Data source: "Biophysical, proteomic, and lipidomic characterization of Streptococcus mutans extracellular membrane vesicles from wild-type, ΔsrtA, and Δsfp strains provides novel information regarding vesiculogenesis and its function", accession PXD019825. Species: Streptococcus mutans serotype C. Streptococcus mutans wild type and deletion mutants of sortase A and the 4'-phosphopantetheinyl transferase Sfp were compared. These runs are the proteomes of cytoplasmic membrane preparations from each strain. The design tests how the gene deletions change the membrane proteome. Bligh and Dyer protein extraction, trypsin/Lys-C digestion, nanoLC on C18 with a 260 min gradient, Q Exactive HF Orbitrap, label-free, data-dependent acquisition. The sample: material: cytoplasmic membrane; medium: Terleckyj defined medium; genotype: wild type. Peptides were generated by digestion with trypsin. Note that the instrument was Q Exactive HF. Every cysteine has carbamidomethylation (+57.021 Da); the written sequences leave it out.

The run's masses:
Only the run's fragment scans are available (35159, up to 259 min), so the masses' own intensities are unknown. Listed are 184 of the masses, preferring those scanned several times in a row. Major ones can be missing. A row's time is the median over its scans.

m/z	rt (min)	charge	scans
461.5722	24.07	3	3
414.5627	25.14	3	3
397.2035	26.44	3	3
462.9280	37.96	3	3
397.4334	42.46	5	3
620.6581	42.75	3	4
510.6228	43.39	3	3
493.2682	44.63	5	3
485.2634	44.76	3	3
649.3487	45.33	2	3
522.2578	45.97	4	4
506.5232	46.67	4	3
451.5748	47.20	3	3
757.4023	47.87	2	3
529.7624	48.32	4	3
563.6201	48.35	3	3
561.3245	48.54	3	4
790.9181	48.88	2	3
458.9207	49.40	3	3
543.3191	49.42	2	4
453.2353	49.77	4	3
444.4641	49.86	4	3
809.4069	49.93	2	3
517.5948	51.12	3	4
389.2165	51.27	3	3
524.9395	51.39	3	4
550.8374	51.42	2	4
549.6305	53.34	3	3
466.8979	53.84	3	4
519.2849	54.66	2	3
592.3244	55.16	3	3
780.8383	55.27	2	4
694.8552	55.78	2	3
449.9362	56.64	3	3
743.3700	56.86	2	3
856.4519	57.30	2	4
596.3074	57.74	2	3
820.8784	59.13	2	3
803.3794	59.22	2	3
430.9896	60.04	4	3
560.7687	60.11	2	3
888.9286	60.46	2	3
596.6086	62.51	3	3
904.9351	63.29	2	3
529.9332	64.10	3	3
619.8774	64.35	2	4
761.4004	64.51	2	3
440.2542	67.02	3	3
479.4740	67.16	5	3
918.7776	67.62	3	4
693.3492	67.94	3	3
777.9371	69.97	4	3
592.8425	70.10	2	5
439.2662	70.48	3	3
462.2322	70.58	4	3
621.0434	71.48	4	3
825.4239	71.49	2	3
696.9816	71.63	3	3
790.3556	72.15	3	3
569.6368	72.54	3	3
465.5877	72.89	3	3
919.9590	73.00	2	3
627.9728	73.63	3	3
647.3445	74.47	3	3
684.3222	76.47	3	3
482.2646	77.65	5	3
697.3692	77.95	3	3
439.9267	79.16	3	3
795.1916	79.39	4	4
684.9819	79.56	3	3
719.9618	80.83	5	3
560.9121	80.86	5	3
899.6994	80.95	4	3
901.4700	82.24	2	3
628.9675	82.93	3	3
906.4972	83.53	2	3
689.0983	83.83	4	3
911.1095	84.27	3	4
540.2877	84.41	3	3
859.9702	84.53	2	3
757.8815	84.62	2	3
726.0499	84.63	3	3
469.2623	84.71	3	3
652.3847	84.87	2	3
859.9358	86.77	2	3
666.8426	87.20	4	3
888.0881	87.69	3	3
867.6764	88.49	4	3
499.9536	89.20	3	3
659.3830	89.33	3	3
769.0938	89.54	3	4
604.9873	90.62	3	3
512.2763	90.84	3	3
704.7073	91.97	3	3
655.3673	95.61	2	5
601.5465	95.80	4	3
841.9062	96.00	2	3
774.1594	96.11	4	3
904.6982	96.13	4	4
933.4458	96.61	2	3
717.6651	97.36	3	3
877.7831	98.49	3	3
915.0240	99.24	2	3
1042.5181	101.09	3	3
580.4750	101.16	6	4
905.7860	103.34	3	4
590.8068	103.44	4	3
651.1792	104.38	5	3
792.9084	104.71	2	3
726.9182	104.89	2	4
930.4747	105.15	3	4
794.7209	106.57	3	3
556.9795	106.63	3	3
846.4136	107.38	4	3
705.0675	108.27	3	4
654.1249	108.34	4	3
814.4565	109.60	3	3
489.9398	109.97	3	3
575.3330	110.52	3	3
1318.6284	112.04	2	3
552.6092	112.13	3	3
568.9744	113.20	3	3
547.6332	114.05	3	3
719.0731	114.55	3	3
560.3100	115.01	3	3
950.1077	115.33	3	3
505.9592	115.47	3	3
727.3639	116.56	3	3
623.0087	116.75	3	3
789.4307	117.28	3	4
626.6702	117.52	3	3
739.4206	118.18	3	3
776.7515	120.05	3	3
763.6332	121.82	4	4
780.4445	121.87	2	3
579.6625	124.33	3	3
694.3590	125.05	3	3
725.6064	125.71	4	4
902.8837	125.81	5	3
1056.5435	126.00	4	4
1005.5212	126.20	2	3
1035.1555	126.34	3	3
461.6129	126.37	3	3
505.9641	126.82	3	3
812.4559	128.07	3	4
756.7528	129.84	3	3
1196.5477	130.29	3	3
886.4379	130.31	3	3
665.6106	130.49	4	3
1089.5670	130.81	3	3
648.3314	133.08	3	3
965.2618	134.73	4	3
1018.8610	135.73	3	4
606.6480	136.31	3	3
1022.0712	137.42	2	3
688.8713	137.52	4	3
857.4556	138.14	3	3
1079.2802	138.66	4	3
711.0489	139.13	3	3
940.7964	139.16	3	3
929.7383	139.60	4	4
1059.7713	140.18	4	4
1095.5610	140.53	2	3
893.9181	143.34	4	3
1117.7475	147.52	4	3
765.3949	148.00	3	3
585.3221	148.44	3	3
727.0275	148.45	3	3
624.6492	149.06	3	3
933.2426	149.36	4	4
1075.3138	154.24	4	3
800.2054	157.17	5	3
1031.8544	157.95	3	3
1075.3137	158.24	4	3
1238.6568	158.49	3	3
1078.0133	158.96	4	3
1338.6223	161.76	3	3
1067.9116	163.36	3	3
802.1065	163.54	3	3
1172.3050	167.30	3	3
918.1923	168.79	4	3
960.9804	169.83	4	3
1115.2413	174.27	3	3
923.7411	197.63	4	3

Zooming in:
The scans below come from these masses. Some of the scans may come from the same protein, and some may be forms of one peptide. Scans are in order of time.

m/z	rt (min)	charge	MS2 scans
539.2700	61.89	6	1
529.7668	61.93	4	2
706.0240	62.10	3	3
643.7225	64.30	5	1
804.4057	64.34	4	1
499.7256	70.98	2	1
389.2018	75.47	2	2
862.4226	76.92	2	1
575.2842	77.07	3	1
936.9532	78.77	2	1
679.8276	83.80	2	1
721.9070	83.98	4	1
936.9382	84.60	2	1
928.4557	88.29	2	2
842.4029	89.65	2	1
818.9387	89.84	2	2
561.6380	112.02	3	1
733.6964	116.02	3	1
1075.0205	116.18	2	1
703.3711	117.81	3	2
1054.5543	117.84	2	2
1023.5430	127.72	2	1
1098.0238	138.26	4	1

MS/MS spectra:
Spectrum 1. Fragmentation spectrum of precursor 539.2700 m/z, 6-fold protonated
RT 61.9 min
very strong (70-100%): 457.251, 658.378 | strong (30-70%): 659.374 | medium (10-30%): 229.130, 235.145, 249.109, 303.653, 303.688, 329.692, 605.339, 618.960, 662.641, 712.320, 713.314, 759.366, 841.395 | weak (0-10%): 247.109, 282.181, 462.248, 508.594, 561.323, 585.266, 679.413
Putative peptide: EVIEAHYEKEYGIDTLTM[Oxidation]HADAIKPGQR - low, 60%
Source protein: Adenine phosphoribosyltransferase (apt, Q8DT95), if the peptide is right
Peak assignments: 229.130 y4²⁺; 457.251 y4; 759.366 b19³⁺

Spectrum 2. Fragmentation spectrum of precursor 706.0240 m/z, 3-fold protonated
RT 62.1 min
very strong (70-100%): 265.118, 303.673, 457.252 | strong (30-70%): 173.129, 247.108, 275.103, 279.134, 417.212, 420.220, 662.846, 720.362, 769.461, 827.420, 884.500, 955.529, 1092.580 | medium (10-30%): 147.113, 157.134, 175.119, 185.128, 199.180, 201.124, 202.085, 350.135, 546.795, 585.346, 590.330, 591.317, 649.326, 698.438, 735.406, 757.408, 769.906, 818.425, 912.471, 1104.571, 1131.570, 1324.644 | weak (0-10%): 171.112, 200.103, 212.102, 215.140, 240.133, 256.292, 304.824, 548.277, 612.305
Putative peptide: EYGIDTLTMHADAIKPGQR - high, 99%
Source protein: Adenine phosphoribosyltransferase (apt, Q8DT95)
Peak assignments: 157.134 internal AI-CO; 171.112 internal GI; 175.119 y1; 185.128 internal AI; 215.140 internal TL; 265.118 a2; 275.103 b2-H2O; 350.135 b3; 457.252 y4; 546.795 y10²⁺; 585.346 y5; 662.846 y12²⁺; 698.438 y6; 769.461 y7; 769.906 y14²⁺; 818.425 y15-H2O²⁺; 827.420 y15²⁺; 884.500 y8; 912.471 y17²⁺; 955.529 y9; 1092.580 y10

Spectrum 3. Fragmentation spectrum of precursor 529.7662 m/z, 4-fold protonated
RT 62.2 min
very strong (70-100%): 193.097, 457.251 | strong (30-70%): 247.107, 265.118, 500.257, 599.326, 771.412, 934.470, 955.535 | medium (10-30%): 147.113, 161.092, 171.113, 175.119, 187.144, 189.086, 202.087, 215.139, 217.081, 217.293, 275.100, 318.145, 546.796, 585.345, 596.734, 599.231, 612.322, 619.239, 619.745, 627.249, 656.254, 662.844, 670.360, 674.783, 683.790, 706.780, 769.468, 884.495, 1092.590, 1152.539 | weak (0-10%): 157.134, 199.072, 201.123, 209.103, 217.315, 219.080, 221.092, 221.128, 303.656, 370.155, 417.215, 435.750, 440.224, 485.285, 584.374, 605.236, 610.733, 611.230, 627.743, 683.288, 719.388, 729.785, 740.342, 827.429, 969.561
Same neutral mass as scan 2, at another charge and at about the same time. Shared peaks include scan 2's y5, y7, y8, y9, y10, y10²⁺, y12²⁺ and y15²⁺.
Putative peptide: EYGIDTLTMHADAIKPGQR - high, 99%
Source protein: Adenine phosphoribosyltransferase (apt, Q8DT95)
Peak assignments: 175.119 y1; 265.118 a2; 275.100 b2-H2O; 370.155 internal TMH; 440.224 y4-NH3; 457.251 y4; 546.796 y10²⁺; 585.345 y5; 612.322 y11²⁺; 662.844 y12²⁺; 719.388 y13²⁺; 769.468 y7; 827.429 y15²⁺; 884.495 y8; 955.535 y9; 1092.590 y10
Further peaks fit a co-eluting peptide: STFTSMYTAVTSHR (3+), giving 189.086 b2; 500.257 y4; 599.326 y5; 670.360 y6; 771.412 y7; 934.470 y8; 1152.539 y10

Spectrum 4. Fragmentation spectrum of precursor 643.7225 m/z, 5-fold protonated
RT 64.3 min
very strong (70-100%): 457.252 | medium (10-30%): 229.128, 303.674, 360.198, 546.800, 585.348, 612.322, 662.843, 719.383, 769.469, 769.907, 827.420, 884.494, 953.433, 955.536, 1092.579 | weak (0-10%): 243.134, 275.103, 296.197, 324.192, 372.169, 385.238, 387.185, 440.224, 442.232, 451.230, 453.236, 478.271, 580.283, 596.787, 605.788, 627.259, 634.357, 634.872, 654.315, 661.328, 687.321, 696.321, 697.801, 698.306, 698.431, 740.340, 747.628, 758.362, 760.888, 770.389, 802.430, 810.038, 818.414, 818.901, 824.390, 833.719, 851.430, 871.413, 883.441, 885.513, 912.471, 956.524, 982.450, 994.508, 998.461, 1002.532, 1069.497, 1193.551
Compared with scan 2, this peptide measures about 1098.53 Da heavier. Recurring here: that scan's y8, y9, y10, y10²⁺, y12²⁺, y14²⁺, y15²⁺ and y17²⁺.
Putative peptide: EVIEAHYEKEYGIDTLTMHADAIKPGQR - high, 99%
Source protein: Adenine phosphoribosyltransferase (apt, Q8DT95)
Peak assignments: 229.128 y4²⁺; 243.134 internal IE; 324.192 b3-H2O; 360.198 y3; 372.169 internal AHY; 385.238 y7²⁺; 387.185 internal EKE; 440.224 y4-NH3; 442.232 y12³⁺; 451.230 internal IEAH; 453.236 b4-H2O; 457.252 y4; 478.271 y9²⁺; 546.800 y10²⁺; 585.348 y5; 605.788 b10-H2O²⁺; 612.322 y11²⁺; 661.328 b6-H2O; 662.843 y12²⁺; 687.321 b11-H2O²⁺; 696.321 b11²⁺; 698.431 y6; 719.383 y13²⁺; 769.469 y7; 769.907 y14²⁺; 818.414 y15-H2O²⁺; 818.901 y15-NH3²⁺; 824.390 b7-H2O; 827.420 y15²⁺; 884.494 y8; 912.471 y17²⁺; 953.433 b8-H2O; 955.536 y9; 1092.579 y10

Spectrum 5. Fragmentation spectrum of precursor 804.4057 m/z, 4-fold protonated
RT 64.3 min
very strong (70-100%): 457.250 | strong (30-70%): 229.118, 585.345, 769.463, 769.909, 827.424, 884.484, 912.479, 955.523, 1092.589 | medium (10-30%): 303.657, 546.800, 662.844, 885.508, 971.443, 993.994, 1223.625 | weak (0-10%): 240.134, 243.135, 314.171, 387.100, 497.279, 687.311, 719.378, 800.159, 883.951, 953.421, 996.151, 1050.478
Same neutral mass as scan 4, at another charge and at about the same time. Recurring here: that scan's y9, y10, y10²⁺, y12²⁺, y13²⁺, y14²⁺, y15²⁺ and y17²⁺.
Putative peptide: EVIEAHYEKEYGIDTLTMHADAIKPGQR - fairly high, 90%
Source protein: Adenine phosphoribosyltransferase (apt, Q8DT95)
Peak assignments: 229.118 b2; 243.135 internal IE; 314.171 internal IEA; 457.250 y4; 546.800 y10²⁺; 585.345 y5; 662.844 y12²⁺; 687.311 b11-H2O²⁺; 719.378 y13²⁺; 769.463 y7; 769.909 y14²⁺; 800.159 p-NH3⁴⁺; 827.424 y15²⁺; 883.951 y16²⁺; 884.484 y8; 912.479 y17²⁺; 953.421 b8-H2O; 955.523 y9; 971.443 b8; 993.994 y18²⁺; 996.151 y26³⁺; 1092.589 y10; 1223.625 y11

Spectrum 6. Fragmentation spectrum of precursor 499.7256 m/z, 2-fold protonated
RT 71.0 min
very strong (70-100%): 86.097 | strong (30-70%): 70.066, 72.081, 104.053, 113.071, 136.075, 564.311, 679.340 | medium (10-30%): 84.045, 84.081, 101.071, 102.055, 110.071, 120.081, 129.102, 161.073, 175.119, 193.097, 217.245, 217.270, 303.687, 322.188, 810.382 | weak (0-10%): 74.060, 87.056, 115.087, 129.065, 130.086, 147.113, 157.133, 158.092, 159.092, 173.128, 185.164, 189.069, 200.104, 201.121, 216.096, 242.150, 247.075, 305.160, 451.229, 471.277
Putative peptide: GMMDLEFR - high, 99%
Source protein: tRNA epoxyqueuosine(34) reductase QueG (queG, A0AAX1K3K0)
Peak assignments: 84.045 imm(E-H2O); 86.097 imm(L/I); 102.055 imm(E); 104.053 imm(M); 120.081 imm(F); 158.092 y1-NH3; 161.073 a2; 175.119 y1; 189.069 b2; 247.075 internal MD; 305.160 y2-NH3; 322.188 y2; 451.229 y3; 564.311 y4; 679.340 y5; 810.382 y6

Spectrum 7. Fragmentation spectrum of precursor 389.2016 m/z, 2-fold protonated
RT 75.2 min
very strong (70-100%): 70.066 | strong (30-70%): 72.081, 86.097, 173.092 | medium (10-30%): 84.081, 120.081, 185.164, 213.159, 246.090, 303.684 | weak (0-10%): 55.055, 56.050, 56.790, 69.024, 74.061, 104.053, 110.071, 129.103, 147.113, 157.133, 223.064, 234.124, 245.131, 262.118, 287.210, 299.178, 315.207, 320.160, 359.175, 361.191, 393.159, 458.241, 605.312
Putative peptide: VLMNFPG - fairly high, 90%
Source protein: Adenine phosphoribosyltransferase (apt, Q8DT95)
Peak assignments: 70.066 imm(P); 72.081 imm(V); 86.097 imm(L/I); 104.053 imm(M); 120.081 imm(F); 173.092 y2; 185.164 a2; 213.159 b2; 234.124 internal NF-CO; 245.131 internal LM; 246.090 internal MN; 262.118 internal NF; 320.160 y3; 359.175 internal LMN; 393.159 internal MNF; 458.241 b4; 605.312 b5

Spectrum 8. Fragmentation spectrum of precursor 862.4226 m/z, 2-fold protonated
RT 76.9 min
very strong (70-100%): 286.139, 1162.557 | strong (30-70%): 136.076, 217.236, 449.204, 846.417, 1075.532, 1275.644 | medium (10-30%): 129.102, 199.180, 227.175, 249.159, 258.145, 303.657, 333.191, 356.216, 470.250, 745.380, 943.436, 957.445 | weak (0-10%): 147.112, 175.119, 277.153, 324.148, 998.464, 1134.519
Putative peptide: DGIYLSTQTGAFHWK - high, 99%
Source protein: Glucosyltransferase (SMU_835, Q8DUR8)
Peak assignments: 129.102 y1-H2O; 136.076 imm(Y); 147.112 y1; 249.159 internal IY-CO; 258.145 a3; 277.153 internal IY; 286.139 b3; 324.148 internal HW; 333.191 y2; 449.204 b4; 470.250 y3; 745.380 y6; 846.417 y7; 957.445 y8-NH3; 1075.532 y9; 1162.557 y10; 1275.644 y11

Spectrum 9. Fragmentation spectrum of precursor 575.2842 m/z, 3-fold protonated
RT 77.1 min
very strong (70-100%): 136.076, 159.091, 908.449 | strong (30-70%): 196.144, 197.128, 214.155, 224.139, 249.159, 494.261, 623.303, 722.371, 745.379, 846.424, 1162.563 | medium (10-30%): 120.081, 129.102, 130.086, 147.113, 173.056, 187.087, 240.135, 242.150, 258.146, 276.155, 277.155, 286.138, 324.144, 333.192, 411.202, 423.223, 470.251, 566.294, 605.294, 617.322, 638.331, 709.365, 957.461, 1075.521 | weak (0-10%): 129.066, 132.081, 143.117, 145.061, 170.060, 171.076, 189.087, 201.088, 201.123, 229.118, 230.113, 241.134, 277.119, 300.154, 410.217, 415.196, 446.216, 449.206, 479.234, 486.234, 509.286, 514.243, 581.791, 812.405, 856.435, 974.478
Same neutral mass as scan 8, at another charge and at about the same time. Recurring here: scan 8's b4, y1, y2, y3, y6, y7, y9 and y10.
Putative peptide: DGIYLSTQTGAFHWK - high, 99%
Source protein: Glucosyltransferase (SMU_835, Q8DUR8)
Peak assignments: 120.081 imm(F); 129.066 internal GA; 129.102 y1-H2O; 130.086 y1-NH3; 136.076 imm(Y); 145.061 a2; 147.113 y1; 159.091 imm(W); 171.076 internal ST-H2O; 173.056 b2; 189.087 internal ST; 201.123 internal LS; 230.113 internal TQ; 249.159 internal IY-CO; 258.146 a3; 277.155 internal IY; 286.138 b3; 324.144 internal HW; 333.192 y2; 415.196 y7-NH3²⁺; 449.206 b4; 470.251 y3; 479.234 y8-NH3²⁺; 581.791 y10²⁺; 617.322 y4; 638.331 y11²⁺; 745.379 y6; 846.424 y7; 957.461 y8-NH3; 974.478 y8; 1075.521 y9; 1162.563 y10

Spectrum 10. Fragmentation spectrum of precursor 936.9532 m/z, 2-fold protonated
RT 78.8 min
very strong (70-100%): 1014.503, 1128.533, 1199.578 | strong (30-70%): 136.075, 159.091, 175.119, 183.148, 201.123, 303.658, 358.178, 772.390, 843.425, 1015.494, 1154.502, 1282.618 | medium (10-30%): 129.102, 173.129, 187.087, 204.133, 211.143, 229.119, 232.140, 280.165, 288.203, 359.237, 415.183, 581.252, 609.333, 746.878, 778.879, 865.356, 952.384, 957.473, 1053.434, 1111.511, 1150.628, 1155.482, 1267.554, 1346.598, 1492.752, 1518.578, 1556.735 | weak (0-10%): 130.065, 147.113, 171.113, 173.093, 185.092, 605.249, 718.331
Putative peptide: DISPLM[Oxidation]ANGNAYSYAIR at M+1 - high, 99%
Source protein: Adenine phosphoribosyltransferase (apt, Q8DT95)
Peak assignments: 136.075 imm(Y); 175.119 y1; 183.148 internal PL-CO; 185.092 internal SP; 201.123 a2; 211.143 internal PL; 229.119 b2; 288.203 y2; 358.178 internal PLM[Oxidation]; 359.237 y3; 609.333 y5; 746.878 y14-CH4SO²⁺; 772.390 y6; 778.879 y14²⁺; 843.425 y7; 957.473 y8; 1014.503 y9; 1111.511 y10-NH3; 1128.533 y10; 1199.578 y11; 1282.618 y12-CH4SO; 1346.598 y12; 1492.752 y14-CH4SO; 1556.735 y14

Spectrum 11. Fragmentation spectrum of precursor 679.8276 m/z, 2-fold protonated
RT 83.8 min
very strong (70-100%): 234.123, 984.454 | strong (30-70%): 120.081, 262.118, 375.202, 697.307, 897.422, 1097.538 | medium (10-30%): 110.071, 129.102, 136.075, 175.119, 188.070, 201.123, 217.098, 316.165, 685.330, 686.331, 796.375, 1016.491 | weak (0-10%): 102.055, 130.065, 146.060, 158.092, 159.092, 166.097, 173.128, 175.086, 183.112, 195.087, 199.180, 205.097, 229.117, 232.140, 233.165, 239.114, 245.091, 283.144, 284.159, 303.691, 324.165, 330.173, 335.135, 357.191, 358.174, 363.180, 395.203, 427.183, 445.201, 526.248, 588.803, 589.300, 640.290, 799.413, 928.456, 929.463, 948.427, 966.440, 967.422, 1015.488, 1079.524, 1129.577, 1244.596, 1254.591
Putative peptide: NFLSTVGNYMGR - high, 99%
Source protein: Glucosyltransferase (SMU_835, Q8DUR8)
Peak assignments: 120.081 imm(F); 136.075 imm(Y); 158.092 y1-NH3; 173.128 internal LS-CO; 175.119 y1; 183.112 internal LS-H2O; 201.123 internal LS; 232.140 y2; 234.123 a2; 245.091 b2-NH3; 262.118 b2; 335.135 internal GNY; 357.191 b3-H2O; 358.174 b3-NH3; 363.180 y3; 375.202 b3; 526.248 y4; 640.290 y5; 697.307 y6; 796.375 y7; 897.422 y8; 966.440 y9-H2O; 967.422 y9-NH3; 984.454 y9; 1079.524 y10-H2O; 1097.538 y10; 1244.596 y11

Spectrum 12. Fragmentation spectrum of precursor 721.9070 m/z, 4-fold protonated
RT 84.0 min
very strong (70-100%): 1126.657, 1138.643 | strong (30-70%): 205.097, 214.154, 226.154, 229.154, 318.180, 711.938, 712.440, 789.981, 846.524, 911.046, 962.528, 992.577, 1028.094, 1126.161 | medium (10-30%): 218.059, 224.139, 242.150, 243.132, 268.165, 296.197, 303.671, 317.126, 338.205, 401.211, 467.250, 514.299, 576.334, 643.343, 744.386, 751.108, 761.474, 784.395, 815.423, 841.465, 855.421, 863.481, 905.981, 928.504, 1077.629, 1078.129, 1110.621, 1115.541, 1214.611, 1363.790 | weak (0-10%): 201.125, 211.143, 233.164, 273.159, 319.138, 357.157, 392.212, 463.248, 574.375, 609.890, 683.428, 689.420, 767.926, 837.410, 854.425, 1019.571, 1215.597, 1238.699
Putative peptide: GFIVGCPVAYELGVGFAPVRKPGKLPR - high, 99%
Source protein: Adenine phosphoribosyltransferase (apt, Q8DT95)
Peak assignments: 205.097 b2; 268.165 internal PVA; 317.126 internal VGC; 318.180 b3; 357.157 internal CPV; 574.375 y10²⁺; 609.890 y11²⁺; 683.428 y12²⁺; 711.938 y13²⁺; 712.440 y13²⁺ M+1; 751.108 y21³⁺; 761.474 y14²⁺; 789.981 y15²⁺; 846.524 y16²⁺; 911.046 y17²⁺; 992.577 y18²⁺; 1028.094 y19²⁺; 1077.629 y20²⁺; 1078.129 y20²⁺ M+1; 1126.161 y21²⁺; 1126.657 y21²⁺ M+1
Further peaks fit a co-eluting peptide: QIIEFGNPKPLLATEIPER (3+), giving 242.150 b2; 401.211 y3; 514.299 y4; 643.343 y5; 744.386 y6; 815.423 y7; 928.504 y8; 1138.643 y10; 1363.790 y12

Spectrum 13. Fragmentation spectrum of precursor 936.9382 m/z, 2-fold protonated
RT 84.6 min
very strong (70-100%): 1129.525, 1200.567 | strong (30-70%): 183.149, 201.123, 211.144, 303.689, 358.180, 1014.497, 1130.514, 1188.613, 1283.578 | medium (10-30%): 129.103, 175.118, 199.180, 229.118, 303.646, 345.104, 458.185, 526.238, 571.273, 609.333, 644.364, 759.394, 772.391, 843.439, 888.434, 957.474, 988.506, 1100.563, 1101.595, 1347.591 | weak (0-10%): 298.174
Putative peptide: DISPLM[Oxidation]AN[Deamidated]GNAYSYAIR - high, 99%
Source protein: Adenine phosphoribosyltransferase (apt, Q8DT95)
Peak assignments: 175.118 y1; 183.149 internal PL-CO; 201.123 a2; 211.144 internal PL; 229.118 b2; 298.174 internal ISP; 358.180 internal PLM[Oxidation]; 609.333 y5; 772.391 y6; 843.439 y7; 957.474 y8; 1014.497 y9; 1129.525 y10; 1200.567 y11; 1347.591 y12

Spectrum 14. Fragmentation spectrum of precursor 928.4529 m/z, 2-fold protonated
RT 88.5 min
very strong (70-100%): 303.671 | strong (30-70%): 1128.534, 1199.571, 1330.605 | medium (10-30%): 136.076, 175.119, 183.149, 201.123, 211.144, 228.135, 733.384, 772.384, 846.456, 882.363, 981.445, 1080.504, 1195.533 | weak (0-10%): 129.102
Compared with scan 13, the neutral mass is about 16.97 Da lighter. Shared peaks include scan 13's y1 and y6. Moved by the same mass: scan 13's y12 to 1330.605.
Putative peptide: DISPLMANGNAYSYAIR - fairly high, 90%
Source protein: Adenine phosphoribosyltransferase (apt, Q8DT95)
Peak assignments: 136.076 imm(Y); 175.119 y1; 183.149 internal PL-CO; 201.123 a2; 211.144 internal PL; 772.384 y6; 1128.534 y10; 1199.571 y11; 1330.605 y12

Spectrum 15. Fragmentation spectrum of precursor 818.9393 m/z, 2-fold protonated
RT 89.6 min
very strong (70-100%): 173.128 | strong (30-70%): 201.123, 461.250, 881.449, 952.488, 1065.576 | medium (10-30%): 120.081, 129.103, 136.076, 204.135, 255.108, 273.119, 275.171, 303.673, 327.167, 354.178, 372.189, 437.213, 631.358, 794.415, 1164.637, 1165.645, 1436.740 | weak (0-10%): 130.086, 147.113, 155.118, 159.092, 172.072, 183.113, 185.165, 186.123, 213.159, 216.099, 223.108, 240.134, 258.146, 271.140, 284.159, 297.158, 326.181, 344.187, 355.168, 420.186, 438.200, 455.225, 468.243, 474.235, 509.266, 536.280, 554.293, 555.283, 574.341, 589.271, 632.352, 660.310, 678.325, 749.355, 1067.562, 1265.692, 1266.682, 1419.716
Putative peptide: TVGNTVLASYGLWAGK - high, 99%
Source protein: Glucosyltransferase (SMU_835, Q8DUR8)
Peak assignments: 129.103 y1-H2O; 130.086 y1-NH3; 136.076 imm(Y); 147.113 y1; 159.092 imm(W); 172.072 internal GN; 173.128 a2; 183.113 b2-H2O; 185.165 internal VL-CO; 186.123 y2-H2O; 201.123 b2; 204.135 y2; 213.159 internal VL; 216.099 internal NT; 240.134 b3-H2O; 255.108 internal GNT-H2O; 258.146 b3; 271.140 internal VGN; 273.119 internal GNT; 275.171 y3; 354.178 b4-H2O; 355.168 b4-NH3; 372.189 b4; 455.225 b5-H2O; 461.250 y4; 468.243 y9-NH3²⁺; 554.293 b6-H2O; 555.283 b6-NH3; 574.341 y5; 631.358 y6; 794.415 y7; 881.449 y8; 952.488 y9; 1065.576 y10; 1164.637 y11; 1165.645 y11 M+1; 1265.692 y12; 1419.716 y14-NH3; 1436.740 y14

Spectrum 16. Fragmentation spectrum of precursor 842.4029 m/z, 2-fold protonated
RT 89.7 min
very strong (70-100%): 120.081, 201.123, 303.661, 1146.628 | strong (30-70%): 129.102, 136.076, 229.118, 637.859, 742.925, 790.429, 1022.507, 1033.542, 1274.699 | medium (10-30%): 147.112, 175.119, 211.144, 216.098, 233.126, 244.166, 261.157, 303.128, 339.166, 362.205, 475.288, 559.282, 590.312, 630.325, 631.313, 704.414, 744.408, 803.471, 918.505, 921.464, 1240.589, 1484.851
Putative peptide: DISQSMTMSLDLTNK - high, 99%
Source protein: Glucosyltransferase (SMU_835, Q8DUR8)
Peak assignments: 129.102 y1-H2O; 147.112 y1; 201.123 a2; 229.118 b2; 261.157 y2; 303.128 internal SQS; 362.205 y3; 475.288 y4; 590.312 y5; 790.429 y7; 921.464 y8; 1022.507 y9; 1240.589 y11

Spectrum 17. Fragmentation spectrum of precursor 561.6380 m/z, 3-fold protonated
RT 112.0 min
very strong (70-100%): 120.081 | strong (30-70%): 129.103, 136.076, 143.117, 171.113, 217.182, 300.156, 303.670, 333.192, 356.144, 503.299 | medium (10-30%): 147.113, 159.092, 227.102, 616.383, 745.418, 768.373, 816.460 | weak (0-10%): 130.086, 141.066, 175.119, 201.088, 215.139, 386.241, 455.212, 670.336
Putative peptide: AVELPEEVAELGIWK - high, 99%
Source protein: 16S rRNA (Guanine(966)-N(2))-methyltransferase RsmD (rsmD, A0AAX1K0U8)
Peak assignments: 129.103 y1-H2O; 130.086 y1-NH3; 143.117 a2; 147.113 y1; 159.092 imm(W); 171.113 b2; 201.088 internal AE; 227.102 internal PE; 300.156 b3; 333.192 y2; 356.144 internal PEE; 455.212 internal PEEV; 503.299 y4; 616.383 y5; 745.418 y6; 768.373 b7; 816.460 y7

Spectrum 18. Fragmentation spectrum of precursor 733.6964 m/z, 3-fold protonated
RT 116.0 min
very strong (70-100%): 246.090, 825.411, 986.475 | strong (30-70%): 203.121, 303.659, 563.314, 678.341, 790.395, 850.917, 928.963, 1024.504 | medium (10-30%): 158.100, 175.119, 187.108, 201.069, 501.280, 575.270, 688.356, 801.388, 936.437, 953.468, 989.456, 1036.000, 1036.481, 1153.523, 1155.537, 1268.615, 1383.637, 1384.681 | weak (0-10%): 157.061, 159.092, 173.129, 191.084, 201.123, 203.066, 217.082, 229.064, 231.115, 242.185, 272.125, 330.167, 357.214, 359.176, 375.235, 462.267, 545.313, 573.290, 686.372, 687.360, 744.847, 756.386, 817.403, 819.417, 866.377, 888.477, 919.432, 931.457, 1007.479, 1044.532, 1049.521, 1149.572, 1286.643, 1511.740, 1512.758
Putative peptide: MNISEIKDLMAQFDTSSLR - high, 99%
Source protein: Biotin carboxyl carrier protein of acetyl-CoA carboxylase (IGS65_000100, A0AAX1K2A7)
Peak assignments: 173.129 internal IS-CO; 175.119 y1; 201.123 internal IS; 217.082 internal SE; 229.064 b2-NH3; 242.185 internal IK; 246.090 b2; 330.167 internal ISE; 357.214 internal IKD; 359.176 b3; 375.235 y3; 462.267 y4; 545.313 y5-H2O; 563.314 y5; 678.341 y6; 756.386 y13²⁺; 825.411 y7; 931.457 b8; 936.437 y8-NH3; 953.468 y8; 1007.479 y9-NH3; 1024.504 y9; 1044.532 b9; 1155.537 y10; 1268.615 y11; 1383.637 y12; 1511.740 y13

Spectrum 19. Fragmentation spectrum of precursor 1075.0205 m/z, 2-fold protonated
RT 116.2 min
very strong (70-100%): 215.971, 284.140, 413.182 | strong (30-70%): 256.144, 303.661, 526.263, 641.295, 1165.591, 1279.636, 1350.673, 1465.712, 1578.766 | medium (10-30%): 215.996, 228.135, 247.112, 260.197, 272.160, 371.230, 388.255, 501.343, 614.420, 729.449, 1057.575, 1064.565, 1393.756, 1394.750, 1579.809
Putative peptide: SAPWELDANTGYDDLLQLK - fairly high, 90%
Source protein: Glucosyltransferase (SMU_835, Q8DUR8)
Peak assignments: 228.135 a3; 260.197 y2; 371.230 y3-NH3; 388.255 y3; 413.182 internal PWE; 501.343 y4; 526.263 internal PWEL; 614.420 y5; 641.295 internal PWELD; 729.449 y6; 1064.565 y9; 1165.591 y10; 1279.636 y11; 1350.673 y12; 1465.712 y13

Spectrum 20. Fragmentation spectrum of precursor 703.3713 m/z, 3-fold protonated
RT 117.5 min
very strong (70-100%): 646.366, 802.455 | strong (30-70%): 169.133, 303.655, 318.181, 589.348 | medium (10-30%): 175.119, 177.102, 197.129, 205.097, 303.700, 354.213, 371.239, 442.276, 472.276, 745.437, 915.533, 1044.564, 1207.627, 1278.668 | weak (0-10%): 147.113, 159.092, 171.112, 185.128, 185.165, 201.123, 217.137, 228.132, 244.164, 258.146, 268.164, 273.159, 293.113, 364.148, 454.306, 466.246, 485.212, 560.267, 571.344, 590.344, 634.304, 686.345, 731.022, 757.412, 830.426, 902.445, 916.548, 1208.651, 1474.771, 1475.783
Putative peptide: GFIVGCPVAYELGVGFAPVR - high, 99%
Source protein: Adenine phosphoribosyltransferase (apt, Q8DT95)
Peak assignments: 169.133 internal PV-CO; 171.112 internal VA; 175.119 y1; 177.102 a2; 197.129 internal PV; 205.097 b2; 268.164 internal PVA; 293.113 internal YE; 318.181 b3; 354.213 y3-NH3; 364.148 internal AYE; 371.239 y3; 442.276 y4; 560.267 internal PVAYE; 589.348 y5; 634.304 b6; 646.366 y6; 745.437 y7; 802.455 y8; 830.426 b8; 915.533 y9; 1044.564 y10; 1207.627 y11; 1278.668 y12

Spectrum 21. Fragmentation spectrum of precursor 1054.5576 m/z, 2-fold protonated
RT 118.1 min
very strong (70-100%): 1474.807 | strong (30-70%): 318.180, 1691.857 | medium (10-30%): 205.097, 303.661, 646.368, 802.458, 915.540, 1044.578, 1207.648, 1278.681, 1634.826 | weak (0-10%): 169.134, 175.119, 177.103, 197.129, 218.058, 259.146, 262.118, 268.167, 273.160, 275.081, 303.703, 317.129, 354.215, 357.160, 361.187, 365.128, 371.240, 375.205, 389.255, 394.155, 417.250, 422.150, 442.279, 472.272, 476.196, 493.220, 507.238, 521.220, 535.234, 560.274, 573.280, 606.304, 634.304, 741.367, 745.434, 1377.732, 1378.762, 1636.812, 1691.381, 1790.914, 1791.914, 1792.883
The same neutral mass as scan 20, at another charge. The peaks in common include that scan's y4, y6, y7, y8, y9, y10, y11 and y12.
Putative peptide: GFIVGCPVAYELGVGFAPVR - high, 99%
Source protein: Adenine phosphoribosyltransferase (apt, Q8DT95)
Peak assignments: 169.134 internal PV-CO; 175.119 y1; 177.103 a2; 197.129 internal PV; 205.097 b2; 218.058 internal GC; 268.167 internal PVA; 317.129 internal VGC; 318.180 b3; 354.215 y3-NH3; 357.160 internal CPV; 361.187 internal GVGF; 371.240 y3; 375.205 internal VGFA; 389.255 a4; 417.250 b4; 442.279 y4; 560.274 internal PVAYE; 606.304 a6; 634.304 b6; 646.368 y6; 745.434 y7; 802.458 y8; 915.540 y9; 1044.578 y10; 1207.648 y11; 1278.681 y12; 1474.807 y14; 1634.826 y15; 1691.857 y16; 1790.914 y17; 1791.914 y17 M+1

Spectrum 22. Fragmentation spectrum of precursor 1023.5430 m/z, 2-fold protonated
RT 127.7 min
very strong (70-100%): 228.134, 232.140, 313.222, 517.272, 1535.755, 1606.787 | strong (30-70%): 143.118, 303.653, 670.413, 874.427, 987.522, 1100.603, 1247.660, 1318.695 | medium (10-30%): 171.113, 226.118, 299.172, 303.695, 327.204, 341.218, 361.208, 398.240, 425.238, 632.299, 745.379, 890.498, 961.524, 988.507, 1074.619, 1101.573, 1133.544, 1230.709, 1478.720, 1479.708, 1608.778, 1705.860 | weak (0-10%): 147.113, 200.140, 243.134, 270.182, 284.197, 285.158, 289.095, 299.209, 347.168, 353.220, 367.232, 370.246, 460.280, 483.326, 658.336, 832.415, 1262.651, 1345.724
Putative peptide: LGGIVAGCAFLIELDGLDGR - high, 99%
Source protein: Adenine phosphoribosyltransferase (apt, Q8DT95)
Peak assignments: 143.118 a2; 171.113 b2; 200.140 a3; 228.134 b3; 232.140 y2; 243.134 internal IE; 270.182 internal GIV; 284.197 internal IVA; 289.095 internal AGC; 313.222 a4; 327.204 internal GGIV; 341.218 b4; 347.168 y3; 517.272 y5; 632.299 y6; 745.379 y7; 874.427 y8; 1100.603 y10; 1247.660 y11; 1318.695 y12; 1478.720 y13; 1535.755 y14; 1606.787 y15; 1705.860 y16

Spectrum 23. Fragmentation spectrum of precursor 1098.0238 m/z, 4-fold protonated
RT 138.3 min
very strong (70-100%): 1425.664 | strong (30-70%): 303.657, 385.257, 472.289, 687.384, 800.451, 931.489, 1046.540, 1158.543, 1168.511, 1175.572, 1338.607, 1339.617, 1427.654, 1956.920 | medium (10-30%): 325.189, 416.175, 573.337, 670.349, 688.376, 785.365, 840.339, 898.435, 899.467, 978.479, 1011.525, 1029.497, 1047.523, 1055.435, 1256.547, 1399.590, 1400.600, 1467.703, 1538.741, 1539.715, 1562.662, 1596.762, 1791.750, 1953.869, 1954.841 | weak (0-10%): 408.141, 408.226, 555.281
Putative peptide: MFHFYNTNLSSGYIDYPNLTETELISYEDMLNTSLPR - medium, 75%; alternatively MFHFYNTNLSSGYINYPNLTETELISYEDMLNTSLPR at M+1 - very low, 15%
Another sequence also explains some of the peaks.
Source protein: Glucosyltransferase (SMU_835, Q8DUR8), if the peptide is right
Peak assignments (top candidate): 325.189 internal PNL; 385.257 y3; 408.141 internal YED; 416.175 b3; 472.289 y4; 573.337 y5; 670.349 y6-NH3; 687.384 y6; 800.451 y7; 840.339 b6; 931.489 y8; 1029.497 y9-NH3; 1046.540 y9; 1047.523 y18-H2O²⁺; 1055.435 b8; 1158.543 y10-NH3; 1168.511 b9; 1175.572 y10; 1399.590 b12; 1400.600 b12 M+1; 1425.664 y12; 1538.741 y13; 1562.662 b13; 1953.869 b16

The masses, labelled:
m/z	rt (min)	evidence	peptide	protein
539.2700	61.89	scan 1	EVIEAHYEKEYGIDTLTM[Oxidation]HADAIKPGQR (uncertain)	apt, if the peptide is right
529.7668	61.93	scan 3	EYGIDTLTMHADAIKPGQR	apt
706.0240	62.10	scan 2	EYGIDTLTMHADAIKPGQR	apt
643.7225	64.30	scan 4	EVIEAHYEKEYGIDTLTMHADAIKPGQR	apt
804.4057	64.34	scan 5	EVIEAHYEKEYGIDTLTMHADAIKPGQR	apt
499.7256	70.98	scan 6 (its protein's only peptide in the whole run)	GMMDLEFR	queG (rests on one peptide)
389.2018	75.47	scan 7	VLMNFPG	apt
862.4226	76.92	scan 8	DGIYLSTQTGAFHWK	Glucosyltransferase (Q8DUR8)
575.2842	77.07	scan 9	DGIYLSTQTGAFHWK	Glucosyltransferase (Q8DUR8)
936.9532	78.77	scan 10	DISPLM[Oxidation]ANGNAYSYAIR at M+1	apt
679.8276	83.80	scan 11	NFLSTVGNYMGR	Glucosyltransferase (Q8DUR8)
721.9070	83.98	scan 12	GFIVGCPVAYELGVGFAPVRKPGKLPR	apt
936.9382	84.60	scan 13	DISPLM[Oxidation]AN[Deamidated]GNAYSYAIR	apt
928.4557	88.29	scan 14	DISPLMANGNAYSYAIR	apt
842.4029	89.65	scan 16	DISQSMTMSLDLTNK	Glucosyltransferase (Q8DUR8)
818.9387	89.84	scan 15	TVGNTVLASYGLWAGK	Glucosyltransferase (Q8DUR8)
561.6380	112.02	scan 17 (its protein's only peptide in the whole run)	AVELPEEVAELGIWK	rsmD (rests on one peptide)
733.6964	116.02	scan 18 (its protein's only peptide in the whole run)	MNISEIKDLMAQFDTSSLR	Biotin carboxyl carrier protein of acetyl-CoA carboxylase (A0AAX1K2A7) (rests on one peptide)
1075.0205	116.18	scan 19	SAPWELDANTGYDDLLQLK	Glucosyltransferase (Q8DUR8)
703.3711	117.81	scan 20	GFIVGCPVAYELGVGFAPVR	apt
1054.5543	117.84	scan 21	GFIVGCPVAYELGVGFAPVR	apt
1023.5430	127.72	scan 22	LGGIVAGCAFLIELDGLDGR	apt
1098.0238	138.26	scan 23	MFHFYNTNLSSGYIDYPNLTETELISYEDMLNTSLPR (uncertain)	Glucosyltransferase (Q8DUR8), if the peptide is right

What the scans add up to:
- Scans 2, 3, 4, 5, 7, 10, 12, 13, 14, 20, 21 and 22: 7 peptides of Adenine phosphoribosyltransferase (apt, Q8DT95). These scans cover residues 22-38, 59-113, 137-156 and 166-172 of its 172 residues. Scan 1 may belong here too.
- Scans 8, 9, 11, 15, 16 and 19: 5 peptides of Glucosyltransferase (SMU_835, Q8DUR8). These scans cover residues 30-48, 299-314, 368-397 and 589-600 of its 603 residues. Scan 23 may belong here too.